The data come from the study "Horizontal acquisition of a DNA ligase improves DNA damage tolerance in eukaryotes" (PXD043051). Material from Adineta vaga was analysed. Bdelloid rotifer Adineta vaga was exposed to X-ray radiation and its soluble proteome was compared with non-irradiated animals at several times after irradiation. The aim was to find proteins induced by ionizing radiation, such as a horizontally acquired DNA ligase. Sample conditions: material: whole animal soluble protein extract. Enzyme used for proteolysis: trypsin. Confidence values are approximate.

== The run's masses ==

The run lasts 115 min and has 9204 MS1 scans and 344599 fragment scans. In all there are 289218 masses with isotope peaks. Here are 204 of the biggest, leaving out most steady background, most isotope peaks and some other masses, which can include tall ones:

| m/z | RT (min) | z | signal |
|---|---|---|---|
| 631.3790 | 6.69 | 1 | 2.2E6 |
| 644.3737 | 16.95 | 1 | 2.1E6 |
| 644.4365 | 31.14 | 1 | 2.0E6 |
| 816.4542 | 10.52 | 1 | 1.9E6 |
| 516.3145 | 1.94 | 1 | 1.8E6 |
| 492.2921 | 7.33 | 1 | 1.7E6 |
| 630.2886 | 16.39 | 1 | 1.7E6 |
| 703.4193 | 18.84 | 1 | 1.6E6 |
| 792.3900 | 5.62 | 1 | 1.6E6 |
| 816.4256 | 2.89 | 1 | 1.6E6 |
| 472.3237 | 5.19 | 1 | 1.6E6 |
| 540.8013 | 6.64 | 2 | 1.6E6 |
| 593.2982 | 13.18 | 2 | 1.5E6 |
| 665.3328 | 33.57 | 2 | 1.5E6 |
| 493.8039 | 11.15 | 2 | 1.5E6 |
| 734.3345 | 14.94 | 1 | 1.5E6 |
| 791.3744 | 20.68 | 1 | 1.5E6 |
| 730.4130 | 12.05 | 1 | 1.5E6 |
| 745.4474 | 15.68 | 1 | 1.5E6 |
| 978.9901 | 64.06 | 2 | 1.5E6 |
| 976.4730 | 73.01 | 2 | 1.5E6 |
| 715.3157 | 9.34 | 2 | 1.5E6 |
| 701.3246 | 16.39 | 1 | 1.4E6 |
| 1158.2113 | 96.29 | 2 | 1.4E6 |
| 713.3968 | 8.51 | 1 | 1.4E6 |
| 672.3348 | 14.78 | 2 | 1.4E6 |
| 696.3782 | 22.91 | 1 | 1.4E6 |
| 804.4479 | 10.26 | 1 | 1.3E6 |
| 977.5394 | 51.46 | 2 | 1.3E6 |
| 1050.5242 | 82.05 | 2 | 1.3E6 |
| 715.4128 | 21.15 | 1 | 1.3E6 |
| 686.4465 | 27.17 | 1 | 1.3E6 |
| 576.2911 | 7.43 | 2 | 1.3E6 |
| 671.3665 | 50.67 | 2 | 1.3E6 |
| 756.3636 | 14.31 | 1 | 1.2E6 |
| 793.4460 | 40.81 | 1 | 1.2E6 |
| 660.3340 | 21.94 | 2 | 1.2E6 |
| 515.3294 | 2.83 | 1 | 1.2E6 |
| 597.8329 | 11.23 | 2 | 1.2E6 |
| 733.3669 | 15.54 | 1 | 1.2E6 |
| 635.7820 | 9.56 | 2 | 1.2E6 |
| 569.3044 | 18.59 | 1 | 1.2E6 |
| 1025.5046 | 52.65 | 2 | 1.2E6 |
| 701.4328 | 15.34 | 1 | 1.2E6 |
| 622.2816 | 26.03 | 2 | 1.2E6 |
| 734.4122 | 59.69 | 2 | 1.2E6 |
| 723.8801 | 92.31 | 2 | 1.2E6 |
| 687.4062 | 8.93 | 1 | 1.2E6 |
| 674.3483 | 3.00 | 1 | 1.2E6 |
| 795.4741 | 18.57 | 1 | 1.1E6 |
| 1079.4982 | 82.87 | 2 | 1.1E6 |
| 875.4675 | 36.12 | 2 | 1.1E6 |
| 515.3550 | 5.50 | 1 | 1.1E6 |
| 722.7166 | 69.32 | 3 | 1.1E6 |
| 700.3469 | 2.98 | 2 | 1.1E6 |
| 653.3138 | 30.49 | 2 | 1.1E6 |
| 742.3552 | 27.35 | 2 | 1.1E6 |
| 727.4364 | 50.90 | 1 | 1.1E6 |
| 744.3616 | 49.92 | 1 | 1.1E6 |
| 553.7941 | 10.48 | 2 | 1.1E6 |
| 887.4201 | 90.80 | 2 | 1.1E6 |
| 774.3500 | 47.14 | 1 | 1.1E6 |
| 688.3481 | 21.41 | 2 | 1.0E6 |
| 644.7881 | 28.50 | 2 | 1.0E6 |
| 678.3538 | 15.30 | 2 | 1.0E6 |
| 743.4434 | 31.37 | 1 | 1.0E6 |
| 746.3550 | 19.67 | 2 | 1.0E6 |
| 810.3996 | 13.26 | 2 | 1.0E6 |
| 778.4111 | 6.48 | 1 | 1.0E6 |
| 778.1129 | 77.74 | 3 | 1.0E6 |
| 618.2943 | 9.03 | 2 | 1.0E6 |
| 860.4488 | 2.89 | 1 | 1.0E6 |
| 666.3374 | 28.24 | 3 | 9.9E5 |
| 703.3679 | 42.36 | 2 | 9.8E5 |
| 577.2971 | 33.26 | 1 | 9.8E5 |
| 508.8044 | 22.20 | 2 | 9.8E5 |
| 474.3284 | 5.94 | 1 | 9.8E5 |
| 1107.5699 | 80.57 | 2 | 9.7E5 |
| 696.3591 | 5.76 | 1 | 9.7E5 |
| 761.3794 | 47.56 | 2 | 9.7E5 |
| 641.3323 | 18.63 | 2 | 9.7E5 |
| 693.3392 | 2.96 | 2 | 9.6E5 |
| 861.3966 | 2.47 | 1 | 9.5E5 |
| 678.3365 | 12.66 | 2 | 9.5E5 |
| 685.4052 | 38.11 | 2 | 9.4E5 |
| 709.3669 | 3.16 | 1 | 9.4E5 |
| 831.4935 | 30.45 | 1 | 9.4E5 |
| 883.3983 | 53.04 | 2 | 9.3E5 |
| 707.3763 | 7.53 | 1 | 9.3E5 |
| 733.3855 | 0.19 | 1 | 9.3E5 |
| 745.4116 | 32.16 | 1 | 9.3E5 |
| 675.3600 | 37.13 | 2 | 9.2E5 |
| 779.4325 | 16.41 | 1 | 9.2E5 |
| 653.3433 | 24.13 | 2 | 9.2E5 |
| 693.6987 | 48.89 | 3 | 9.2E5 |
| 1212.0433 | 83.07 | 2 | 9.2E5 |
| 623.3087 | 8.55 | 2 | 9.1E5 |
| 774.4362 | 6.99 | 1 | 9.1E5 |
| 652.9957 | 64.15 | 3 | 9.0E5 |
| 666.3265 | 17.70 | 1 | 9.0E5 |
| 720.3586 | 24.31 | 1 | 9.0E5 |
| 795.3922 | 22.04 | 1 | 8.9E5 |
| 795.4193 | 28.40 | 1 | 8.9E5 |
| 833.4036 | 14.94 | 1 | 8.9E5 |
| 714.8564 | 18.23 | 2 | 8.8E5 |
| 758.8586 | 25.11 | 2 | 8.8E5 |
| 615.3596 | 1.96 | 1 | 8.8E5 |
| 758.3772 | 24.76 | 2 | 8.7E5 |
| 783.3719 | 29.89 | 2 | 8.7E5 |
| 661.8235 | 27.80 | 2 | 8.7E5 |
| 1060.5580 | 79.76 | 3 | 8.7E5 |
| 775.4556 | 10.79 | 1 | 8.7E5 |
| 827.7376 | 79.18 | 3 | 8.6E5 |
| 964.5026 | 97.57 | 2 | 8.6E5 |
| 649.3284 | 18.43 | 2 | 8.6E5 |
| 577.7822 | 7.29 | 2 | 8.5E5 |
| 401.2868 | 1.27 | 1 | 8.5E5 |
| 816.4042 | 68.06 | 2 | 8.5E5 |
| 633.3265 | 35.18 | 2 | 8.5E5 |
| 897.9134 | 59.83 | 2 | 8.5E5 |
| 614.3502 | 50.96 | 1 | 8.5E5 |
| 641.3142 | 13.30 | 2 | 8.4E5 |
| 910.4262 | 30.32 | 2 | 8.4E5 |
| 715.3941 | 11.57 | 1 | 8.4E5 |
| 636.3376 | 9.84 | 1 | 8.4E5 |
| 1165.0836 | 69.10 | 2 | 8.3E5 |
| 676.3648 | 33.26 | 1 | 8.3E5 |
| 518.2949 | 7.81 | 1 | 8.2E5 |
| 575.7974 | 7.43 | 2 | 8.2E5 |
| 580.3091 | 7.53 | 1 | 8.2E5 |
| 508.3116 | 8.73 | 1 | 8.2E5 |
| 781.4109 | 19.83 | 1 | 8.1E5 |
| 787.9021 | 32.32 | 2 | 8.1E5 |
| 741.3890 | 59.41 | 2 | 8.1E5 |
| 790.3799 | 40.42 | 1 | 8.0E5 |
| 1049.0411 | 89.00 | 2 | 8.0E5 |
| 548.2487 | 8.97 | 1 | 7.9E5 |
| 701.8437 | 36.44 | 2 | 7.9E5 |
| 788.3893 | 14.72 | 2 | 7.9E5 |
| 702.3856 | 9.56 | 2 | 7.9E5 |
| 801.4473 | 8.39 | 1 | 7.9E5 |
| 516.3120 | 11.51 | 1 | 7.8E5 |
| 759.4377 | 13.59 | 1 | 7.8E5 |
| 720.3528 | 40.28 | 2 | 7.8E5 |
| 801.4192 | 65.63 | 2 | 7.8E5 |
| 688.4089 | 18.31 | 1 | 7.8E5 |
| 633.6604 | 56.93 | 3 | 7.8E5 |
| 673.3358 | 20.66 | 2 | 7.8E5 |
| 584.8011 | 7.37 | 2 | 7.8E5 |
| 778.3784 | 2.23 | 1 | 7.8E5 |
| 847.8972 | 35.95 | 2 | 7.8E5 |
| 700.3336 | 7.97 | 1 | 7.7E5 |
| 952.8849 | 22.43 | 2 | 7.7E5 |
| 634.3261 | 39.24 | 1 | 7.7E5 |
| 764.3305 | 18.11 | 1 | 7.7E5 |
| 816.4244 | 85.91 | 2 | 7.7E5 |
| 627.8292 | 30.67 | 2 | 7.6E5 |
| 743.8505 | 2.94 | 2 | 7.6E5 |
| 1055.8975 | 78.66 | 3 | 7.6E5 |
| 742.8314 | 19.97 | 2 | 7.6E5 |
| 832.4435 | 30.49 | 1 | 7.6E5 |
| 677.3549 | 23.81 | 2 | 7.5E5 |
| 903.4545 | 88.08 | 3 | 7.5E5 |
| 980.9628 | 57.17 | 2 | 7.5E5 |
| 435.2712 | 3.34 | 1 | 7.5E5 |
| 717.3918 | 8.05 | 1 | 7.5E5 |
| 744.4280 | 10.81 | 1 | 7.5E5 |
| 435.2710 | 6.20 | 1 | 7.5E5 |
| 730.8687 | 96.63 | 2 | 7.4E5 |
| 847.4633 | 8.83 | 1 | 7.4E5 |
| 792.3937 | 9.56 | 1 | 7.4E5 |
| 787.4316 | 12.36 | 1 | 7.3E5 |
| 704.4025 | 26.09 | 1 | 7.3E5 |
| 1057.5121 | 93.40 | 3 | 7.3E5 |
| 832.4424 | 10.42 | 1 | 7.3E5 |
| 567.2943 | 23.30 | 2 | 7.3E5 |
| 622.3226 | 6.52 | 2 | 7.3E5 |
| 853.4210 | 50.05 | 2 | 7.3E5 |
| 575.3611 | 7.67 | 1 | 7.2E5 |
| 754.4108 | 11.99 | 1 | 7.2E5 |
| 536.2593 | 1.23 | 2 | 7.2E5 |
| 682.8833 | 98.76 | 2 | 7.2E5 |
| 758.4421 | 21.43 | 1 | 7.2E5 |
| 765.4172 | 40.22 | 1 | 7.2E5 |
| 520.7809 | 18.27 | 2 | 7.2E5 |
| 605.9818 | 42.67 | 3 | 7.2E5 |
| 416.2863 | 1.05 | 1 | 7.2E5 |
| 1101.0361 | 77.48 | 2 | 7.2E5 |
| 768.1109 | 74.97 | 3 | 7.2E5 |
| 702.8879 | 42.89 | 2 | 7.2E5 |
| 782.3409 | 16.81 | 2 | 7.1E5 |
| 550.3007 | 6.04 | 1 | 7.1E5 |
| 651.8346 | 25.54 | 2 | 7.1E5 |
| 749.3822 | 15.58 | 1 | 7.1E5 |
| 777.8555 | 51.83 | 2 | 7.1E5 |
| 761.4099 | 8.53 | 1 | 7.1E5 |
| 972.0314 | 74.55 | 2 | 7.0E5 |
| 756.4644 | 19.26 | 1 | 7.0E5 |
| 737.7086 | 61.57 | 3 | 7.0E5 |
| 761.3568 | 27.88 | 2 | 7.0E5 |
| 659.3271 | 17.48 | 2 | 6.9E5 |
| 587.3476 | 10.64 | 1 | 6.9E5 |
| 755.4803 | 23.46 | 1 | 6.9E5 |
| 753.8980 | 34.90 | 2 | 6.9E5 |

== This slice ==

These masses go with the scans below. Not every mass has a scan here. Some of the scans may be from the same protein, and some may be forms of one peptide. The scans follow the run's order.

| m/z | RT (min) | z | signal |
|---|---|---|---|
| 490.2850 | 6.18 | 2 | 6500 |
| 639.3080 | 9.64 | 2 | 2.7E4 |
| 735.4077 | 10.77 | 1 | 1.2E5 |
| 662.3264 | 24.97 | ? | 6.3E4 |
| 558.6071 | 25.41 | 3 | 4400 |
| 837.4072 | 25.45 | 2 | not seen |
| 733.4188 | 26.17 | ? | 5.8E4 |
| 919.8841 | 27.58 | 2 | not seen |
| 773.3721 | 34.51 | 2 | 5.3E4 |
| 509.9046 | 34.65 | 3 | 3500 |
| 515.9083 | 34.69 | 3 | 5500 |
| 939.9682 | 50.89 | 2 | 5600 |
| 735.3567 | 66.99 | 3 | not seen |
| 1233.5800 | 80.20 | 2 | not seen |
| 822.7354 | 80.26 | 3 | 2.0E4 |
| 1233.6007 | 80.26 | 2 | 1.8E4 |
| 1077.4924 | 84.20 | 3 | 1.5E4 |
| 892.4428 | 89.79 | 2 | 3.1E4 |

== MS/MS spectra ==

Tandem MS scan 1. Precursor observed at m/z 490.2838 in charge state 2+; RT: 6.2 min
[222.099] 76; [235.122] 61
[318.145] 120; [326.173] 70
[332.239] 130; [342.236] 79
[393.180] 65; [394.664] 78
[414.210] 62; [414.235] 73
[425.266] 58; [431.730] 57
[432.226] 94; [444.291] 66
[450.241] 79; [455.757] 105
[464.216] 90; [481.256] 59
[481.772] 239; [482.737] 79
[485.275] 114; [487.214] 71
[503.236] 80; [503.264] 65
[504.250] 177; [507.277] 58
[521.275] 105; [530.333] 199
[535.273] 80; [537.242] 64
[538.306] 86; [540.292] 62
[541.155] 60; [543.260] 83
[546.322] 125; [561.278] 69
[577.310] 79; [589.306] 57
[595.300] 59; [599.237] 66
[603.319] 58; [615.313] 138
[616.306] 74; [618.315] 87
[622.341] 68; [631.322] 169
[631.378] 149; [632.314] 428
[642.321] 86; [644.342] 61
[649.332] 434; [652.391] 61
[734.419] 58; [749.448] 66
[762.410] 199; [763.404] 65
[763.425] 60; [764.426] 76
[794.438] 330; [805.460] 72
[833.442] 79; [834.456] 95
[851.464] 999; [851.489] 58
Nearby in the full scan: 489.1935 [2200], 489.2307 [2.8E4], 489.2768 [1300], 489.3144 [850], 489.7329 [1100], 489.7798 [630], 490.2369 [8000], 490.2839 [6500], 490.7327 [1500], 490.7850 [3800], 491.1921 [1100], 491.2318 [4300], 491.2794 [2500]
Identified fragments: 530.333 is y5 | 631.378 is y6 +T | 794.438 is y7 +Y | 851.464 is y8 +G | 450.241 is b4 | 521.275 is b5 +A | 649.332 is b6 +Q | 762.410 is b7 +L | 833.442 is b8 +A | 432.226 is b4-H2O | 503.264 is b5-H2O | 504.250 is b5-NH3 | 631.322 is b6-H2O | 632.314 is b6-NH3 | 734.419 is a7 | 805.460 is a8 | 481.772 is p-NH3^2 | 393.180 is int GYTA | 414.235 is int TAQL | 464.216 is int YTAQ
Putative IDs: {"KGYTAQLAK": "near certain, 99%"}
Protein: RRM domain-containing protein (EDS130_LOCUS23626, A0A814U3E0, Adineta ricciae)

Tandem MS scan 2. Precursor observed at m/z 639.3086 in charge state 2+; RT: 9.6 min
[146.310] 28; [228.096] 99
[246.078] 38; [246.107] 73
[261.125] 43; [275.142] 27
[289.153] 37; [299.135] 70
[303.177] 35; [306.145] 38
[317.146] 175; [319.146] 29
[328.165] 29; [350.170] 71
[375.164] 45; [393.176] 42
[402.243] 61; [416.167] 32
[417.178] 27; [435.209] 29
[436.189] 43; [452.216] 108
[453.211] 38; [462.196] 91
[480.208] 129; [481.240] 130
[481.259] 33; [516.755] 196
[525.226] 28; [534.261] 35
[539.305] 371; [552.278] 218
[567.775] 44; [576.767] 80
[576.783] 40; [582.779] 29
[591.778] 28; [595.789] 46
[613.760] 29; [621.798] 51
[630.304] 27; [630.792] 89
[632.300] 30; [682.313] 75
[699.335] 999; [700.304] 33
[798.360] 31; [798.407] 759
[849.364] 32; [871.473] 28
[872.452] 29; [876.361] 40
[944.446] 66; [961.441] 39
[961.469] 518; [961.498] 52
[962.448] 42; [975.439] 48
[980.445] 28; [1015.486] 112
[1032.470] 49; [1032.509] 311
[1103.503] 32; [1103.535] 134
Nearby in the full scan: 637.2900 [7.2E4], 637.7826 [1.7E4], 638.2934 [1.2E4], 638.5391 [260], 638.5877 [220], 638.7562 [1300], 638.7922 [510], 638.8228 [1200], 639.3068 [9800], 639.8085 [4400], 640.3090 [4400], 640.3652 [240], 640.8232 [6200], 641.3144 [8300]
Identified fragments: 303.177 is y2 +QR | 402.243 is y3 +V | 539.305 is y4 +H | 699.335 is y5 +C(+57.02) | 350.170 is y5^2 | 798.407 is y6 +V | 961.469 is y7 +Y | 481.240 is y7^2 | 1032.509 is y8 +A | 516.755 is y8^2 | 1103.535 is y9 +A | 552.278 is y9^2 | 595.789 is y10^2 +S | 246.107 is b3 +SSA | 317.146 is b4 +A | 480.208 is b5 +Y | 876.361 is b8 +VC(+57.02)H | 975.439 is b9 +V | 1103.503 is b10 +Q | 682.313 is y5-NH3 | 944.446 is y7-NH3 | 1015.486 is y8-NH3 | 228.096 is b3-H2O | 299.135 is b4-H2O | 462.196 is b5-H2O | 289.153 is a4 | 452.216 is a5 | 630.304 is p-H2O^2 | 630.792 is p-NH3^2 | 306.145 is int AAY | 393.176 is int SAAY | 525.226 is int C(+57.02)HVQ
Putative IDs: {"SSAAYVC(+57.02)HVQR": "near certain, 99%"}
Protein: RRM domain-containing protein (XAT740_LOCUS45137, A0A815YYQ2, Adineta ricciae)

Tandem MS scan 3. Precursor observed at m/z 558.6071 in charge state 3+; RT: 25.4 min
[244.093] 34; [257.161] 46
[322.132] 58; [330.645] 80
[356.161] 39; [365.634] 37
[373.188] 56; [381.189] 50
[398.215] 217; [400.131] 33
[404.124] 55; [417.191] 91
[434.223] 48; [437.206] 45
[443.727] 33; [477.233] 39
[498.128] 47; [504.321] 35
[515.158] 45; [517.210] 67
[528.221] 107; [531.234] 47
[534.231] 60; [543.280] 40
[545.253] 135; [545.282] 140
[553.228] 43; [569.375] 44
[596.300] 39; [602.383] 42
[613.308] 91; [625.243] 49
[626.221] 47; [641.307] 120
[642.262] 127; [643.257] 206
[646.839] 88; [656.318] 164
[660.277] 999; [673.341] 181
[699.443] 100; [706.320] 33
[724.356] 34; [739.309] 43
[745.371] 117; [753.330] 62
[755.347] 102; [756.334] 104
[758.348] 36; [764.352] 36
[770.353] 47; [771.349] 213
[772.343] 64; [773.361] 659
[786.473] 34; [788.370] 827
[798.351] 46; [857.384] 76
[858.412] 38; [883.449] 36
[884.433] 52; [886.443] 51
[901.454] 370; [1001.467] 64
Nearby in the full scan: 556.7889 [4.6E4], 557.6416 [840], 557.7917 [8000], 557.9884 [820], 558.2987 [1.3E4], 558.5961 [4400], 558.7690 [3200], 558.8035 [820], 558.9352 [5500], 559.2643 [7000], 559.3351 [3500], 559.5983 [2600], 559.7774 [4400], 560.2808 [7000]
Identified fragments: 398.215 is y3 +HNK | 545.282 is y4 +F | 673.341 is y5 +Q | 788.370 is y6 +D | 901.454 is y7 +I | 257.161 is b2 +KQ | 417.191 is b3 +C(+57.02) | 545.253 is b4 +Q | 660.277 is b5 +D | 330.645 is b5^2 | 773.361 is b6 +I | 886.443 is b7 +I | 443.727 is b7^2 | 1001.467 is b8 +D | 764.352 is b12^2 | 381.189 is y3-NH3 | 656.318 is y5-NH3 | 770.353 is y6-H2O | 771.349 is y6-NH3 | 883.449 is y7-H2O | 884.433 is y7-NH3 | 528.221 is b4-NH3 | 642.262 is b5-H2O | 643.257 is b5-NH3 | 322.132 is b5-NH3^2 | 755.347 is b6-H2O | 756.334 is b6-NH3 | 745.371 is a6 | 244.093 is int QD | 404.124 is int C(+57.02)QD | 517.210 is int C(+57.02)QDI
Putative IDs: {"KQC(+57.02)QDIIDQFHNK": "near certain, 99%"}
Protein: RRM domain-containing protein (EDS130_LOCUS23626, A0A814U3E0, Adineta ricciae)

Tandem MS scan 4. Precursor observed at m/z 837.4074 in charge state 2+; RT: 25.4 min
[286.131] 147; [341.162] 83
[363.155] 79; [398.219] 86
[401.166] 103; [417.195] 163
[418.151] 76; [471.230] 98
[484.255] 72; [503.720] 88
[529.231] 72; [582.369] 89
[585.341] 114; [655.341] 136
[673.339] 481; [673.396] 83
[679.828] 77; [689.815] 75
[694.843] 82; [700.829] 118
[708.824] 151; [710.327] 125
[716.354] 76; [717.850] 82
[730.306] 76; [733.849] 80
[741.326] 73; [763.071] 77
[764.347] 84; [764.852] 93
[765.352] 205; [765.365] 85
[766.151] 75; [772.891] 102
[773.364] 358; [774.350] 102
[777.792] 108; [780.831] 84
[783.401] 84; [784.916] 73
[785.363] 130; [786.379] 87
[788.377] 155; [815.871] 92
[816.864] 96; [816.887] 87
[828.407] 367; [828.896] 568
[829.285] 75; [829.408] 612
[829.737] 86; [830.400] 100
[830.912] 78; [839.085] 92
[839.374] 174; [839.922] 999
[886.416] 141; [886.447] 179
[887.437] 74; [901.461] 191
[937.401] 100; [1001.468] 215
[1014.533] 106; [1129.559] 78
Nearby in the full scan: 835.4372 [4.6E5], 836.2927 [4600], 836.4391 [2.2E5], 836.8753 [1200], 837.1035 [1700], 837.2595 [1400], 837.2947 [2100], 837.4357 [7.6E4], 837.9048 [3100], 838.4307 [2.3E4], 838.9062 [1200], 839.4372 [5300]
The same neutral mass as scan 3, in a different charge state and at about the same time. Recurring here: that scan's b6, b7, b8, b12^2, y3, y5, y6 and y7.
Identified fragments: 398.219 is y3 +HNK | 673.339 is y5 +QF | 788.377 is y6 +D | 901.461 is y7 +I | 1014.533 is y8 +I | 1129.559 is y9 +D | 417.195 is b3 +KQC(+57.02) | 773.364 is b6 +QDI | 886.447 is b7 +I | 1001.468 is b8 +D | 764.347 is b12^2 | 700.829 is y11-NH3^2 | 764.852 is y12-NH3^2 | 828.407 is p-H2O^2 | 828.896 is p-NH3^2
Putative IDs: {"KQC(+57.02)QDIIDQFHNK": "near certain, 99%"}
Protein: RRM domain-containing protein (EDS130_LOCUS23626, A0A814U3E0, Adineta ricciae)

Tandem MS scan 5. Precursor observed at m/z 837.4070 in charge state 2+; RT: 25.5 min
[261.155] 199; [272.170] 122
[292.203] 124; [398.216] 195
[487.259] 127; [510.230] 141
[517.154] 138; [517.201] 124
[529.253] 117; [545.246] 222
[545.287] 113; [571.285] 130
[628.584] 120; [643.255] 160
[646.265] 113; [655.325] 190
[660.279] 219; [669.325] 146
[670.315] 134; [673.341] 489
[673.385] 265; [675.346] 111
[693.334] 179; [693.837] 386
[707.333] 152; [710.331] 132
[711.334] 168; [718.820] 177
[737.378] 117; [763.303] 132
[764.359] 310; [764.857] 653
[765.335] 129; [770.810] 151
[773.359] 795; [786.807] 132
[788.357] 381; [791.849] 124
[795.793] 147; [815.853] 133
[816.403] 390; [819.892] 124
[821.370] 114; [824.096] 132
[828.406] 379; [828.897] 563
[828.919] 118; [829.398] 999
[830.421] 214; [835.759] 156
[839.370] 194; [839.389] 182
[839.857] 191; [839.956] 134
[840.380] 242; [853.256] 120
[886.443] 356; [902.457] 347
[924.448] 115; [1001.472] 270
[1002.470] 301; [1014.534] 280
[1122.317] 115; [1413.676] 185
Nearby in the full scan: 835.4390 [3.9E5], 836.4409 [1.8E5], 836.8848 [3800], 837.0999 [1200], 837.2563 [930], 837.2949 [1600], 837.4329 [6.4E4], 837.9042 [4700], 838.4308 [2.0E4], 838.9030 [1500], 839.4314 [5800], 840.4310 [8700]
The same neutral mass as scan 3, at another charge and at about the same time. Shared peaks include scan 3's b6, b7, b8, b12^2, y3, y4, y5 and y6.
Identified fragments: 261.155 is y2 +NK | 398.216 is y3 +H | 545.287 is y4 +F | 673.341 is y5 +Q | 788.357 is y6 +D | 1014.534 is y8 +II | 545.246 is b4 | 660.279 is b5 +D | 773.359 is b6 +I | 886.443 is b7 +I | 1001.472 is b8 +D | 1413.676 is b11 +QFH | 707.333 is b11^2 | 764.359 is b12^2 +N | 764.857 is y12-NH3^2 | 643.255 is b5-NH3 | 828.406 is p-H2O^2 | 828.897 is p-NH3^2 | 829.398 is p-NH3^2 M+1 | 1002.470 is b8 M+1
Putative IDs: {"KQC(+57.02)QDIIDQFHNK": "near certain, 99%"}
Protein: RRM domain-containing protein (EDS130_LOCUS23626, A0A814U3E0, Adineta ricciae)

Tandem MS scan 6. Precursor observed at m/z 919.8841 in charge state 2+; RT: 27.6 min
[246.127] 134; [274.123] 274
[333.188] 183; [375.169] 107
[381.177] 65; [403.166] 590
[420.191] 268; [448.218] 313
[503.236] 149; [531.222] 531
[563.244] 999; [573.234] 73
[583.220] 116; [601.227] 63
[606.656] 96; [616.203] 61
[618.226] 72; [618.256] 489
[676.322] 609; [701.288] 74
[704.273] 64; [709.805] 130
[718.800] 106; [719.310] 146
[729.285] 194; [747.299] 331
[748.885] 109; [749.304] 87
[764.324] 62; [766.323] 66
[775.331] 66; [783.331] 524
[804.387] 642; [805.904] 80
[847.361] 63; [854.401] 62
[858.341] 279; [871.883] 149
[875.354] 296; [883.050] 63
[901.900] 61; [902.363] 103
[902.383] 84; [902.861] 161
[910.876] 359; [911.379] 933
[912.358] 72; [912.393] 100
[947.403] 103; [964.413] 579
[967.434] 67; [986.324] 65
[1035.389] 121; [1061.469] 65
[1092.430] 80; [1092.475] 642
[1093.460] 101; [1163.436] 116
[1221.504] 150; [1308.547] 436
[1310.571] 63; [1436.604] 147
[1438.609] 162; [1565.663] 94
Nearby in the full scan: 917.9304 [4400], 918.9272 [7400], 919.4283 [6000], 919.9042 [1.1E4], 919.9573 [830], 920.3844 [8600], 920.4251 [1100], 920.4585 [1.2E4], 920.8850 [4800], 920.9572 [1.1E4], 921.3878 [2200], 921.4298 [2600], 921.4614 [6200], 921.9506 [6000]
Identified fragments: 333.188 is y3 +GTR | 448.218 is y4 +D | 563.244 is y5 +D | 676.322 is y6 +L | 804.387 is y7 +Q | 964.413 is y8 +C(+57.02) | 1092.475 is y9 +Q | 1221.504 is y10 +E | 1308.547 is y11 +S | 1436.604 is y12 +Q | 718.800 is y12^2 | 1565.663 is y13 +E | 783.331 is y13^2 | 274.123 is b2 +C(+57.02)L | 403.166 is b3 +E | 531.222 is b4 +Q | 618.256 is b5 +S | 747.299 is b6 +E | 875.354 is b7 +Q | 1035.389 is b8 +C(+57.02) | 1163.436 is b9 +Q | 947.403 is y8-NH3 | 709.805 is y12-H2O^2 | 601.227 is b5-NH3 | 729.285 is b6-H2O | 858.341 is b7-NH3 | 246.127 is a2 | 375.169 is a3 | 847.361 is a7 | 910.876 is p-H2O^2 | 911.379 is p-NH3^2
Putative IDs: {"C(+57.02)LEQSEQC(+57.02)QLDDGTR": "near certain, 99%"}
Protein: RRM domain-containing protein (XAT740_LOCUS45137, A0A815YYQ2, Adineta ricciae)

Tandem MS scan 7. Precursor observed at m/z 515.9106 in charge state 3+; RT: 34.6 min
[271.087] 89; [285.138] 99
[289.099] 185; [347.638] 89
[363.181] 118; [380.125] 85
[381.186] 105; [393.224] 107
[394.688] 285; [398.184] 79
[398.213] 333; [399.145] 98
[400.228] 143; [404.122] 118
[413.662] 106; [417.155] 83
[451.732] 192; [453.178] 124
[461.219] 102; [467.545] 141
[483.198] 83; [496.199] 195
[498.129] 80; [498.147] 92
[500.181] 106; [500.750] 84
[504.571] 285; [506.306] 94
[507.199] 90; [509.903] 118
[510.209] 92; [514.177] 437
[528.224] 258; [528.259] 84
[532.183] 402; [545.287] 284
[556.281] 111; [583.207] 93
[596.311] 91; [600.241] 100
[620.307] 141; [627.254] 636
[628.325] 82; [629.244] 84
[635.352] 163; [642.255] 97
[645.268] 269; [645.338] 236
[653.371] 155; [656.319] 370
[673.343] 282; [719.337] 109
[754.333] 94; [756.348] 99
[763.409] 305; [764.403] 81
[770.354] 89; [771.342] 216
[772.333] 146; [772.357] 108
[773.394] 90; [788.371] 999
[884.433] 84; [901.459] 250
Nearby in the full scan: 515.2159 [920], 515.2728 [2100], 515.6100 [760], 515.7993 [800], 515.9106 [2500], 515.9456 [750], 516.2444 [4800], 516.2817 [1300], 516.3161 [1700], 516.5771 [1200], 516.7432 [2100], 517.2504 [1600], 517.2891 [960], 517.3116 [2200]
Compared with scan 5, this peptide measures about 128.09 Da lighter. Recurring here: scan 5's y3, y4, y5 and y6. Shifted by that mass: scan 5's b4 to 417.155 (b3 here), b5 to 532.183 (b4 here), b6 to 645.268 (b5 here).
Identified fragments: 398.213 is y3 +HNK | 545.287 is y4 +F | 673.343 is y5 +Q | 788.371 is y6 +D | 394.688 is y6^2 | 901.459 is y7 +I | 289.099 is b2 +QC(+57.02) | 417.155 is b3 +Q | 532.183 is b4 +D | 645.268 is b5 +I | 381.186 is y3-NH3 | 528.259 is y4-NH3 | 656.319 is y5-NH3 | 770.354 is y6-H2O | 771.342 is y6-NH3 | 884.433 is y7-NH3 | 556.281 is y9-H2O^2 | 620.307 is y10-H2O^2 | 271.087 is b2-H2O | 399.145 is b3-H2O | 514.177 is b4-H2O | 627.254 is b5-H2O | 509.903 is p-H2O^3 | 285.138 is int FH | 404.122 is int C(+57.02)QD | 528.224 is int DQFH
Putative IDs: {"QC(+57.02)QDIIDQFHNK": "near certain, 99%"}
Protein: RRM domain-containing protein (EDS130_LOCUS23626, A0A814U3E0, Adineta ricciae)

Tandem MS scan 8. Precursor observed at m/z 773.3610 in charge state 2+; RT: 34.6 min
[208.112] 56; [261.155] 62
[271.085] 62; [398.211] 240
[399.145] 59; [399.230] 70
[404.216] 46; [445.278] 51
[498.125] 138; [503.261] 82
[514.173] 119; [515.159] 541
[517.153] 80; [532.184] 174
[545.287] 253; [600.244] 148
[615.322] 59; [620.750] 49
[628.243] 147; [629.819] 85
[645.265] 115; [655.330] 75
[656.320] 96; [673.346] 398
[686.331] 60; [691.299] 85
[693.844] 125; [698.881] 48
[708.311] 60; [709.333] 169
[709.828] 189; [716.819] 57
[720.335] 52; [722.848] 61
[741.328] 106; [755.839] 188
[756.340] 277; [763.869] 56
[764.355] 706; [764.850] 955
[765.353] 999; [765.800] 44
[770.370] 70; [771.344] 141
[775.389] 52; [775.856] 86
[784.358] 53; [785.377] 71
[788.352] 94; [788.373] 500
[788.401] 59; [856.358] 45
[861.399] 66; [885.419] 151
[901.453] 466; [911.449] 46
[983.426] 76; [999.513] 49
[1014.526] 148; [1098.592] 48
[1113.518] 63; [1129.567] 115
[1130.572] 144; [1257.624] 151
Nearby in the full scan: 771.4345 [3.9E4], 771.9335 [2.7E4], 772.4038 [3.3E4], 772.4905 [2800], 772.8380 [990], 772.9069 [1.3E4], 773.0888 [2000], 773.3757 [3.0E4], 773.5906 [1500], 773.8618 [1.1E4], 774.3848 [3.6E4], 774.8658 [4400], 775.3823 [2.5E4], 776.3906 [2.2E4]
The same neutral mass as scan 7, in a different charge state and at about the same time. Recurring here: scan 7's b4, b5, y3, y4, y5, y6 and y7.
Identified fragments: 261.155 is y2 +NK | 398.211 is y3 +H | 545.287 is y4 +F | 673.346 is y5 +Q | 788.373 is y6 +D | 901.453 is y7 +I | 1014.526 is y8 +I | 1129.567 is y9 +D | 1257.624 is y10 +Q | 709.333 is y11^2 +C(+57.02) | 532.184 is b4 | 645.265 is b5 +I | 656.320 is y5-NH3 | 770.370 is y6-H2O | 771.344 is y6-NH3 | 271.085 is b2-H2O | 399.145 is b3-H2O | 514.173 is b4-H2O | 515.159 is b4-NH3 | 628.243 is b5-NH3 | 741.328 is b6-NH3 | 856.358 is b7-NH3 | 983.426 is b8-H2O | 691.299 is b11-H2O^2 | 764.355 is p-H2O^2 | 764.850 is p-NH3^2 | 709.828 is y11^2 M+1 | 765.353 is p-NH3^2 M+1 | 1130.572 is y9 M+1
Putative IDs: {"QC(+57.02)QDIIDQFHNK": "near certain, 99%"}
Protein: RRM domain-containing protein (EDS130_LOCUS23626, A0A814U3E0, Adineta ricciae)

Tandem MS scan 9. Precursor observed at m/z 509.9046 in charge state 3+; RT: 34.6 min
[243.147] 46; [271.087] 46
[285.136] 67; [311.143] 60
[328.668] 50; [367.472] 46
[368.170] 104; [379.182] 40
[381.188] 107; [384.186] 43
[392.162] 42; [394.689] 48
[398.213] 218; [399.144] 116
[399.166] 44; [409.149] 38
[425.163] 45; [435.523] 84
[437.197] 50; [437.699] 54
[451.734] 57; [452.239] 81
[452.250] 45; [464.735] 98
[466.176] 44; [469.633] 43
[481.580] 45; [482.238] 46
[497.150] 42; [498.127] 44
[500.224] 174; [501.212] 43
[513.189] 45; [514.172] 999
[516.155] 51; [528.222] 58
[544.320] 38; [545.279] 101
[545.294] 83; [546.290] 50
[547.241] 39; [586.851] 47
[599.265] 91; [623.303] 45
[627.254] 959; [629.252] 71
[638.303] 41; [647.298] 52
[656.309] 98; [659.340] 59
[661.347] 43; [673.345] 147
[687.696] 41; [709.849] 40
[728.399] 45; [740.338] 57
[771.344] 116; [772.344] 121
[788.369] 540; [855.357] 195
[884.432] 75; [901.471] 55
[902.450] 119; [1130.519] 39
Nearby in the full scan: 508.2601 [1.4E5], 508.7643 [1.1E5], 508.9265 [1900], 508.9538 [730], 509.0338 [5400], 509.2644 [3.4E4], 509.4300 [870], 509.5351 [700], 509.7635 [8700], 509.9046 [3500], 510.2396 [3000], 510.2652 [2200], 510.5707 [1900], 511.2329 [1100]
Relative to scan 8, the neutral mass is about 18.02 Da lighter. Recurring here: scan 8's y3, y4, y5 and y6. Moved by the same mass: that scan's b4 to 514.172, b5 to 627.254.
Identified fragments: 398.213 is y3 +HNK | 545.279 is y4 +F | 673.345 is y5 +Q | 788.369 is y6 +D | 394.689 is y6^2 | 514.172 is b4 | 627.254 is b5 +I | 740.338 is b6 +I | 855.357 is b7 +D | 243.147 is y2-H2O | 381.188 is y3-NH3 | 656.309 is y5-NH3 | 771.344 is y6-NH3 | 884.432 is y7-NH3 | 271.087 is b2-H2O | 399.144 is b3-H2O | 497.150 is b4-NH3 | 285.136 is int FH | 452.250 is int QD(-18.01)II | 528.222 is int DQFH
Putative IDs: {"QC(+57.02)QD(-18.01)IIDQFHNK": "very likely, 85%"}
Protein: RRM domain-containing protein (EDS130_LOCUS23626, A0A814U3E0, Adineta ricciae)

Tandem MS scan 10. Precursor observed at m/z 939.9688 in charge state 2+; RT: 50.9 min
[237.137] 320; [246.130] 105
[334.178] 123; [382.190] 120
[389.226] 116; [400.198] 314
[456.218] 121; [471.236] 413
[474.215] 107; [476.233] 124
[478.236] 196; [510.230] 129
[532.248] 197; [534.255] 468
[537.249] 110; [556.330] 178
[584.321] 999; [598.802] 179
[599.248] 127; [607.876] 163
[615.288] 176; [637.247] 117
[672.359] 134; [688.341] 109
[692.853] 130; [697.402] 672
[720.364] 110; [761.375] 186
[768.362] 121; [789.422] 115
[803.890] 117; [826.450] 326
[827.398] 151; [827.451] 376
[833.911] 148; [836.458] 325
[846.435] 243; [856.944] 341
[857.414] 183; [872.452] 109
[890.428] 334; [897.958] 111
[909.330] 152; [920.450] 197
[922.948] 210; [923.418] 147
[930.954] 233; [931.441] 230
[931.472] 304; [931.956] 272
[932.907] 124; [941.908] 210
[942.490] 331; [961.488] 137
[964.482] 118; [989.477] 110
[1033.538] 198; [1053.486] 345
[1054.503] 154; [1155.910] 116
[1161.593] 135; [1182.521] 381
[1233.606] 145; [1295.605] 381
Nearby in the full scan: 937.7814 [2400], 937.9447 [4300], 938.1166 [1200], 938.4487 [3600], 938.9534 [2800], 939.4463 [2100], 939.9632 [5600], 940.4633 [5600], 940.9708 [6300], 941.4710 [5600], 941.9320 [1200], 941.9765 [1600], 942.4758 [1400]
Identified fragments: 534.255 is y5 | 761.375 is y7 +NI | 890.428 is y8 +E | 1053.486 is y9 +Y | 1182.521 is y10 +E | 1295.605 is y11 +I | 237.137 is b2 +HV | 400.198 is b3 +Y | 471.236 is b4 +A | 584.321 is b5 +I | 697.402 is b6 +I | 826.450 is b7 +E | 382.190 is b3-H2O | 930.954 is p-H2O^2 | 931.441 is p-NH3^2 | 334.178 is int VYA
Putative IDs: {"HVYAIIEYENIDSANK": "near certain, 99%"}
Protein: RRM domain-containing protein (XAT740_LOCUS45137, A0A815YYQ2, Adineta ricciae)

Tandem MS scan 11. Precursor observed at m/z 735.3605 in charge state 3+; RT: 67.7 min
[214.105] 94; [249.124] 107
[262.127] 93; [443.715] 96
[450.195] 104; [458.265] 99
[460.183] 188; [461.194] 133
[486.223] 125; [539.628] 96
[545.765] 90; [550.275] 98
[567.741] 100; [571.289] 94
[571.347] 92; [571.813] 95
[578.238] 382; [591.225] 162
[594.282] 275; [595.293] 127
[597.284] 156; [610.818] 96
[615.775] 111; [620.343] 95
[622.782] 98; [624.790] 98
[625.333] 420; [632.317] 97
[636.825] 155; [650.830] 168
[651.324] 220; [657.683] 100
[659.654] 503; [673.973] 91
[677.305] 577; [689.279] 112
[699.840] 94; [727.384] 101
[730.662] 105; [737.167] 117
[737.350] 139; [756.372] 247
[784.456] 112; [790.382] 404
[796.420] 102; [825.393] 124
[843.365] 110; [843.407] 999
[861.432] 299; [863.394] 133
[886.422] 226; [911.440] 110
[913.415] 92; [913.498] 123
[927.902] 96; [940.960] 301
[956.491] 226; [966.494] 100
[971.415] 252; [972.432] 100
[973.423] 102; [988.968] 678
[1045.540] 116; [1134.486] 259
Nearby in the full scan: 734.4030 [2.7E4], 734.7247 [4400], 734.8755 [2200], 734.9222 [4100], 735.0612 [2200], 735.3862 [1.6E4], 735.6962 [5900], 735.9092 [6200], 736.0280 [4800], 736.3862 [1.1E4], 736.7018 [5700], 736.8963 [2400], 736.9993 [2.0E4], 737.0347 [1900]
Identified fragments: 578.238 is y5 | 677.305 is y6 +V | 790.382 is y7 +L | 861.432 is y8 +A | 1045.540 is y10 +LA | 988.968 is y18^2 | 659.654 is y18^3 | 843.407 is y8-H2O | 737.350 is y14-NH3^2 | 689.279 is int PPEYSD
Putative IDs: {"NLPPEYSDKDLAALVEGC(+57.02)GR": "very likely, 90%"}
Protein: RRM domain-containing protein (EDS130_LOCUS23626, A0A814U3E0, Adineta ricciae)

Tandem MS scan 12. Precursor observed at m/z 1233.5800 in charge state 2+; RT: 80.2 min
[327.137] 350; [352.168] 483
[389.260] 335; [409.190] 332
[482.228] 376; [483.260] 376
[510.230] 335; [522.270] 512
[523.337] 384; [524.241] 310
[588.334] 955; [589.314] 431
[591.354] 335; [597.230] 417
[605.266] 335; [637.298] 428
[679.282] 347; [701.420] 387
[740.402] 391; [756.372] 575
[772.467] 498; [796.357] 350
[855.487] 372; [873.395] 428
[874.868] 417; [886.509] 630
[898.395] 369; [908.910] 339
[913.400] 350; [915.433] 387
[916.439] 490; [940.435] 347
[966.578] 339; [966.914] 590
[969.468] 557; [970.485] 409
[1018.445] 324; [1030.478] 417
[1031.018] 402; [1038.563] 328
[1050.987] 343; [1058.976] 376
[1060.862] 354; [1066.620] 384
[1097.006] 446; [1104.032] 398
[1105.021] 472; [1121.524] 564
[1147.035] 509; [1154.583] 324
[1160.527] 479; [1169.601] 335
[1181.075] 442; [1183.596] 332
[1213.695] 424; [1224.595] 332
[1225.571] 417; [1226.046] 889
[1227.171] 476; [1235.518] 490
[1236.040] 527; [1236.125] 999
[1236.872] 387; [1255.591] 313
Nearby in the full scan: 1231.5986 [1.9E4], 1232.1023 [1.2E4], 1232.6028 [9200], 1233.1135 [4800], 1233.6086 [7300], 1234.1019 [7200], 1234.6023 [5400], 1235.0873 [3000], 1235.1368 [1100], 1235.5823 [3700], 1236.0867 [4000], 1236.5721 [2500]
Identified fragments: 588.334 is y5 | 701.420 is y6 +I | 772.467 is y7 +A | 886.509 is y8 +N | 915.433 is y16^2 | 409.190 is b4 | 522.270 is b5 +I | 637.298 is b6 +D | 913.400 is b8 +FE | 1160.527 is b21^2 | 1183.596 is y11-NH3 | 874.868 is b16-NH3^2 | 966.914 is b18-NH3^2 | 1224.595 is p-H2O^2 | 352.168 is int FGF
Putative IDs: {"GFGFIDFESHEDAQNAIAELQK": "very likely, 90%"}
Protein: RRM domain-containing protein (EDS130_LOCUS23626, A0A814U3E0, Adineta ricciae)

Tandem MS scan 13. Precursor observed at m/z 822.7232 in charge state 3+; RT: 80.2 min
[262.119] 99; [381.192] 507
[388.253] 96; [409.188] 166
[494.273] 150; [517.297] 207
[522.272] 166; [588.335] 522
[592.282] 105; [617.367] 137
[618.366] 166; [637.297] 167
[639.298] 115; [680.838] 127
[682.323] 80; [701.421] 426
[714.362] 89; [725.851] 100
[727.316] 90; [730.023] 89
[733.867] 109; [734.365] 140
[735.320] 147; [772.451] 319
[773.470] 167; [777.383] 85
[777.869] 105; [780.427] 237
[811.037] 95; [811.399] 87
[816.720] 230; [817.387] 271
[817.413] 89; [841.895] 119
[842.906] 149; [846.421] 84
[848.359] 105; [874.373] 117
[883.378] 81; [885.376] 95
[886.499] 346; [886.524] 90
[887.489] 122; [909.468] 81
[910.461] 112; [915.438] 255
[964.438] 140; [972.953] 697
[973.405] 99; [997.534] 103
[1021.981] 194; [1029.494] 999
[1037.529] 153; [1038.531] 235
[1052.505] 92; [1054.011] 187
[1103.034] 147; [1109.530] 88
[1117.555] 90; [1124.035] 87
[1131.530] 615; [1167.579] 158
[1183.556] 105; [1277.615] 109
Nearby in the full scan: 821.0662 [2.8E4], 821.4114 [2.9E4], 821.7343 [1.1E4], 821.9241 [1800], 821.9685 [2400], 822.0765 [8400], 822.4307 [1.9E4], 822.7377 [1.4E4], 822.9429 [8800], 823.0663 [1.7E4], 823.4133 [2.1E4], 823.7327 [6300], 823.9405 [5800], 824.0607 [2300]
Same neutral mass as scan 12, at another charge and at about the same time. The peaks in common include that scan's b4, b5, b6, y5, y6, y7, y8 and y16^2.
Identified fragments: 388.253 is y3 +LQK | 517.297 is y4 +E | 588.335 is y5 +A | 701.421 is y6 +I | 772.451 is y7 +A | 886.499 is y8 +N | 733.867 is y13^2 | 777.383 is y14^2 +S | 841.895 is y15^2 +E | 915.438 is y16^2 +F | 972.953 is y17^2 +D | 1029.494 is y18^2 +I | 1103.034 is y19^2 +F | 1131.530 is y20^2 +G | 262.119 is b3 +GFG | 409.188 is b4 +F | 522.272 is b5 +I | 637.297 is b6 +D | 883.378 is b16^2 | 997.534 is y9-NH3 | 964.438 is y17-NH3^2 | 874.373 is b16-H2O^2 | 381.192 is a4 | 494.273 is a5 | 816.720 is p-H2O^3 | 734.365 is y13^2 M+1
Putative IDs: {"GFGFIDFESHEDAQNAIAELQK": "near certain, 99%"}
Protein: RRM domain-containing protein (EDS130_LOCUS23626, A0A814U3E0, Adineta ricciae)

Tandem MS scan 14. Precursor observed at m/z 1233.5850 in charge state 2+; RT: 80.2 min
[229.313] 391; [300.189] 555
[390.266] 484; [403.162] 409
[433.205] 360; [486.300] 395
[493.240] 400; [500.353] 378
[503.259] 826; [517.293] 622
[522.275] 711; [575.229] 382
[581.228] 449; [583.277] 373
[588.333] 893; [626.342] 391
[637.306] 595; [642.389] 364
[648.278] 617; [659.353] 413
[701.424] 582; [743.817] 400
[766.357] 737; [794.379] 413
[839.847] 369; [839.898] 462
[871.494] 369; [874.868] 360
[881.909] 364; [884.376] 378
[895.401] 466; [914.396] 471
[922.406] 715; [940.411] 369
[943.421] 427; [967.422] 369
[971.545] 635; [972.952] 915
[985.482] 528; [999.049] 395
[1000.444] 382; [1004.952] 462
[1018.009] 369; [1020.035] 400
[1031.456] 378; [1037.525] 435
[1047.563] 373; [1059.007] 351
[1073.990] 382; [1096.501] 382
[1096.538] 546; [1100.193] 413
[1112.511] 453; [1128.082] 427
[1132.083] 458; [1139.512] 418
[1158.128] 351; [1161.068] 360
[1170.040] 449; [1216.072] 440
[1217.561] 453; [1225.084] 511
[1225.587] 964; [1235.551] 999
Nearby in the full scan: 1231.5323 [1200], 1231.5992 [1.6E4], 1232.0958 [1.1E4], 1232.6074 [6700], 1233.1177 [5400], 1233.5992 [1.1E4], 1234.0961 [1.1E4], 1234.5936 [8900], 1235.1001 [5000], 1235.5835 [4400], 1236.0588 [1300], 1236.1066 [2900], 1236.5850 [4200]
Same neutral mass as scan 13, in a different charge state and at about the same time. Recurring here: scan 13's b5, b6, y4, y5, y6 and y17^2.
Identified fragments: 517.293 is y4 | 588.333 is y5 +A | 701.424 is y6 +I | 972.952 is y17^2 | 522.275 is b5 | 637.306 is b6 +D | 1000.444 is b9 +FES | 1096.501 is b20^2 | 766.357 is b7-H2O | 895.401 is b8-H2O | 874.868 is b16-NH3^2 | 1031.456 is b19-NH3^2 | 1225.084 is p-NH3^2 | 1225.587 is p-NH3^2 M+1
Putative IDs: {"GFGFIDFESHEDAQNAIAELQK": "very likely, 90%"}
Protein: RRM domain-containing protein (EDS130_LOCUS23626, A0A814U3E0, Adineta ricciae)

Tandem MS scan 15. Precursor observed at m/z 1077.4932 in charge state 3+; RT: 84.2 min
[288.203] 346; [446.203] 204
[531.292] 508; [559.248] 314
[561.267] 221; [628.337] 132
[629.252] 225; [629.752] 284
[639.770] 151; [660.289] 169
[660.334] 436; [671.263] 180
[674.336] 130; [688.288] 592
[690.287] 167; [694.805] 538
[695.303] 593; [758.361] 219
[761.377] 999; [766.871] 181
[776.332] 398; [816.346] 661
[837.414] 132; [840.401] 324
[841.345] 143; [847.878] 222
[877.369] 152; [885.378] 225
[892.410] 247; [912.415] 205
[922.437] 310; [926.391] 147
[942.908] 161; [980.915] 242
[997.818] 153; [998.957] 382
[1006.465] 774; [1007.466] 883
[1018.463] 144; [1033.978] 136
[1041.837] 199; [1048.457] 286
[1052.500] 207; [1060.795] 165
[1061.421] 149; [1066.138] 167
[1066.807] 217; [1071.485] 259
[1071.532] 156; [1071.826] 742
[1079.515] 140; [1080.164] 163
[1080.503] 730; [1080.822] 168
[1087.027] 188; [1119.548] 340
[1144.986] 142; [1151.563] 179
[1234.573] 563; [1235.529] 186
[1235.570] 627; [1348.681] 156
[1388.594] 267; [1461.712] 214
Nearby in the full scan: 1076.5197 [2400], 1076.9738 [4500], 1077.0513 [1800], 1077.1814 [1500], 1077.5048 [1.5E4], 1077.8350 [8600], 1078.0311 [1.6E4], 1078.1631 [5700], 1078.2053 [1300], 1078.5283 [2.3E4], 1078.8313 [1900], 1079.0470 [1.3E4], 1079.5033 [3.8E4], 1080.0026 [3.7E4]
Identified fragments: 288.203 is y2 +LR | 531.292 is y4 +QD | 660.334 is y5 +E | 761.377 is y6 +T | 892.410 is y7 +M | 1006.465 is y8 +N | 1119.548 is y9 +I | 1234.573 is y10 +D | 674.336 is y11^2 +L | 1461.712 is y12 +N | 766.871 is y13^2 +A | 840.401 is y14^2 +F | 559.248 is b5 | 688.288 is b6 +E | 816.346 is b7 +Q | 1388.594 is b12 | 758.361 is y13-NH3^2 | 671.263 is b6-NH3 | 1071.485 is p-H2O^3 | 1071.826 is p-NH3^3 | 1007.466 is y8 M+1 | 1235.570 is y10 M+1
Putative IDs: {"SSQQQEQDETNLYFANLDINMTEQDLR": "near certain, 99%"}
Protein: RRM domain-containing protein (EDS130_LOCUS23626, A0A814U3E0, Adineta ricciae)

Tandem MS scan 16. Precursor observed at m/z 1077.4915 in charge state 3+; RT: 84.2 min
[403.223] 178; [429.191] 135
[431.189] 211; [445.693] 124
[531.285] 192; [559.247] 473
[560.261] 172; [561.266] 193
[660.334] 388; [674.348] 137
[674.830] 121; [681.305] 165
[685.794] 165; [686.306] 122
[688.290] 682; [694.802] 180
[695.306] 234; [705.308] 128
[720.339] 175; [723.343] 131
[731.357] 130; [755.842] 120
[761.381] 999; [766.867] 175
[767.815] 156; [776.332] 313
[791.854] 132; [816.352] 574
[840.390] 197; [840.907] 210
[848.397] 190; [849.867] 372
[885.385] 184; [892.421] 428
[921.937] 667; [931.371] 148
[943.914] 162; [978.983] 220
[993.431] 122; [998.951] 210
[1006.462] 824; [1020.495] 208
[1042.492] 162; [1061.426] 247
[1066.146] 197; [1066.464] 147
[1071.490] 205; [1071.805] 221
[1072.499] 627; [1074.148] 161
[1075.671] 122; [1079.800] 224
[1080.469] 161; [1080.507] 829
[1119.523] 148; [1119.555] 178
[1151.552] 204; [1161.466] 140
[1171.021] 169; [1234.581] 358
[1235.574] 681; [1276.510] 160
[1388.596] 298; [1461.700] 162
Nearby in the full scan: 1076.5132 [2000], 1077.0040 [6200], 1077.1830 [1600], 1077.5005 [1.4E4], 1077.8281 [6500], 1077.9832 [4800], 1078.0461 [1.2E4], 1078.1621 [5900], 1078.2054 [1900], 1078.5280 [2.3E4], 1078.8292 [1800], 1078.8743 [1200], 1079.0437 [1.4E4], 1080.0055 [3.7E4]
The same precursor as scan 15 and at about the same time. Shared peaks include scan 15's y6, y7, y8, y9, y10, y12, y13^2 and y14^2.
Identified fragments: 403.223 is y3 +DLR | 531.285 is y4 +Q | 660.334 is y5 +E | 761.381 is y6 +T | 892.421 is y7 +M | 1006.462 is y8 +N | 1119.555 is y9 +I | 1234.581 is y10 +D | 1461.700 is y12 +NL | 731.357 is y12^2 | 766.867 is y13^2 +A | 840.390 is y14^2 +F | 921.937 is y15^2 +Y | 431.189 is b4 | 559.247 is b5 +Q | 688.290 is b6 +E | 816.352 is b7 +Q | 931.371 is b8 +D | 1161.466 is b10 +ET | 1388.596 is b12 +NL | 1071.490 is p-H2O^3 | 1071.805 is p-NH3^3
Putative IDs: {"SSQQQEQDETNLYFANLDINMTEQDLR": "near certain, 99%"}
Protein: RRM domain-containing protein (EDS130_LOCUS23626, A0A814U3E0, Adineta ricciae)

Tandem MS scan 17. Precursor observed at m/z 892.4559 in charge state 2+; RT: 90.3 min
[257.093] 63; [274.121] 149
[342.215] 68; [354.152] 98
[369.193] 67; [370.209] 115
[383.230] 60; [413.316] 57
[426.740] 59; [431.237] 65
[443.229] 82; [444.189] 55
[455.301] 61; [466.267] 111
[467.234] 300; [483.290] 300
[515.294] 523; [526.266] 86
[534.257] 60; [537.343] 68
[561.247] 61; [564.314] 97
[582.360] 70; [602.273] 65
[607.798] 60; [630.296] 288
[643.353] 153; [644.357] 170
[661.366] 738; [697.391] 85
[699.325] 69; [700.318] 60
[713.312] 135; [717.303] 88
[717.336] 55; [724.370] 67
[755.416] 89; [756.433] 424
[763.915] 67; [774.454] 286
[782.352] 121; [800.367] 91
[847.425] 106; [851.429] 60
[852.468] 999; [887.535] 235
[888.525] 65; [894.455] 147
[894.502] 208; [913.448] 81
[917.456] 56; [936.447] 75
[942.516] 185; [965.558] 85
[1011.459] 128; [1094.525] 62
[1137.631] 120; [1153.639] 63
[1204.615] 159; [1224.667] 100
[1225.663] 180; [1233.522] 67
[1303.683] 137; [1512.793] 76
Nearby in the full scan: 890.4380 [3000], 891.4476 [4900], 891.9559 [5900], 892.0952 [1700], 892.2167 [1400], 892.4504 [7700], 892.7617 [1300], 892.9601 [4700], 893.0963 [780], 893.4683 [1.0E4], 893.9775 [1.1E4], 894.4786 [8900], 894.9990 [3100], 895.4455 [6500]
Identified fragments: nothing assigned
Putative IDs: unassigned
Part of the spectrum fits: LC(+57.02)WTSSYLLPEFIR, charge 2, m/z 892.96; its peaks: 274.121 is b2 | 561.247 is b4 | 564.314 is y4 | 661.366 is y5 | 774.454 is y6 | 887.535 is y7 | 1011.459 is b8 | 1137.631 is y9 | 1224.667 is y10

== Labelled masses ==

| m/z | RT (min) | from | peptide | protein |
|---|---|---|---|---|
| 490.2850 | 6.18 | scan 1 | KGYTAQLAK | RRM domain-containing protein (A0A814U3E0) |
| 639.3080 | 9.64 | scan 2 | SSAAYVC(+57.02)HVQR | RRM domain-containing protein (A0A815YYQ2) |
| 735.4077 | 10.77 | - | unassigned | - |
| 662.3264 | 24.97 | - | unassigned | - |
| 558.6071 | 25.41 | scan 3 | KQC(+57.02)QDIIDQFHNK | RRM domain-containing protein (A0A814U3E0) |
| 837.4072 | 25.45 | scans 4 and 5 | KQC(+57.02)QDIIDQFHNK | RRM domain-containing protein (A0A814U3E0) |
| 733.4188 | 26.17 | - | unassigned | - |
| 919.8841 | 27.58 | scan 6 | C(+57.02)LEQSEQC(+57.02)QLDDGTR | RRM domain-containing protein (A0A815YYQ2) |
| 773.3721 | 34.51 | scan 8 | QC(+57.02)QDIIDQFHNK | RRM domain-containing protein (A0A814U3E0) |
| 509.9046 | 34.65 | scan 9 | QC(+57.02)QD(-18.01)IIDQFHNK | RRM domain-containing protein (A0A814U3E0) |
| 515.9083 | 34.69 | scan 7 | QC(+57.02)QDIIDQFHNK | RRM domain-containing protein (A0A814U3E0) |
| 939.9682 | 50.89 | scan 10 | HVYAIIEYENIDSANK | RRM domain-containing protein (A0A815YYQ2) |
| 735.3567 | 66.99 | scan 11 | NLPPEYSDKDLAALVEGC(+57.02)GR | RRM domain-containing protein (A0A814U3E0) |
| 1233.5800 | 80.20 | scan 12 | GFGFIDFESHEDAQNAIAELQK | RRM domain-containing protein (A0A814U3E0) |
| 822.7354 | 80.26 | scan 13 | GFGFIDFESHEDAQNAIAELQK | RRM domain-containing protein (A0A814U3E0) |
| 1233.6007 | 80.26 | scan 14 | GFGFIDFESHEDAQNAIAELQK | RRM domain-containing protein (A0A814U3E0) |
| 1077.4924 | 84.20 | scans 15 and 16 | SSQQQEQDETNLYFANLDINMTEQDLR | RRM domain-containing protein (A0A814U3E0) |
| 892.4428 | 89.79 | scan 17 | unassigned | - |

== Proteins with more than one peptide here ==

- Scans 1, 3, 4, 5, 7, 8, 9, 11, 12, 13, 14, 15 and 16: 6 peptides of RRM domain-containing protein (EDS130_LOCUS23626, A0A814U3E0, Adineta ricciae). These scans cover residues 119-138, 155-212 and 246-258 of its 424 residues.
- Scans 2, 6 and 10: 3 peptides of RRM domain-containing protein (XAT740_LOCUS45137, A0A815YYQ2, Adineta ricciae). These scans cover residues 79-109 and 305-315 of its 767 residues.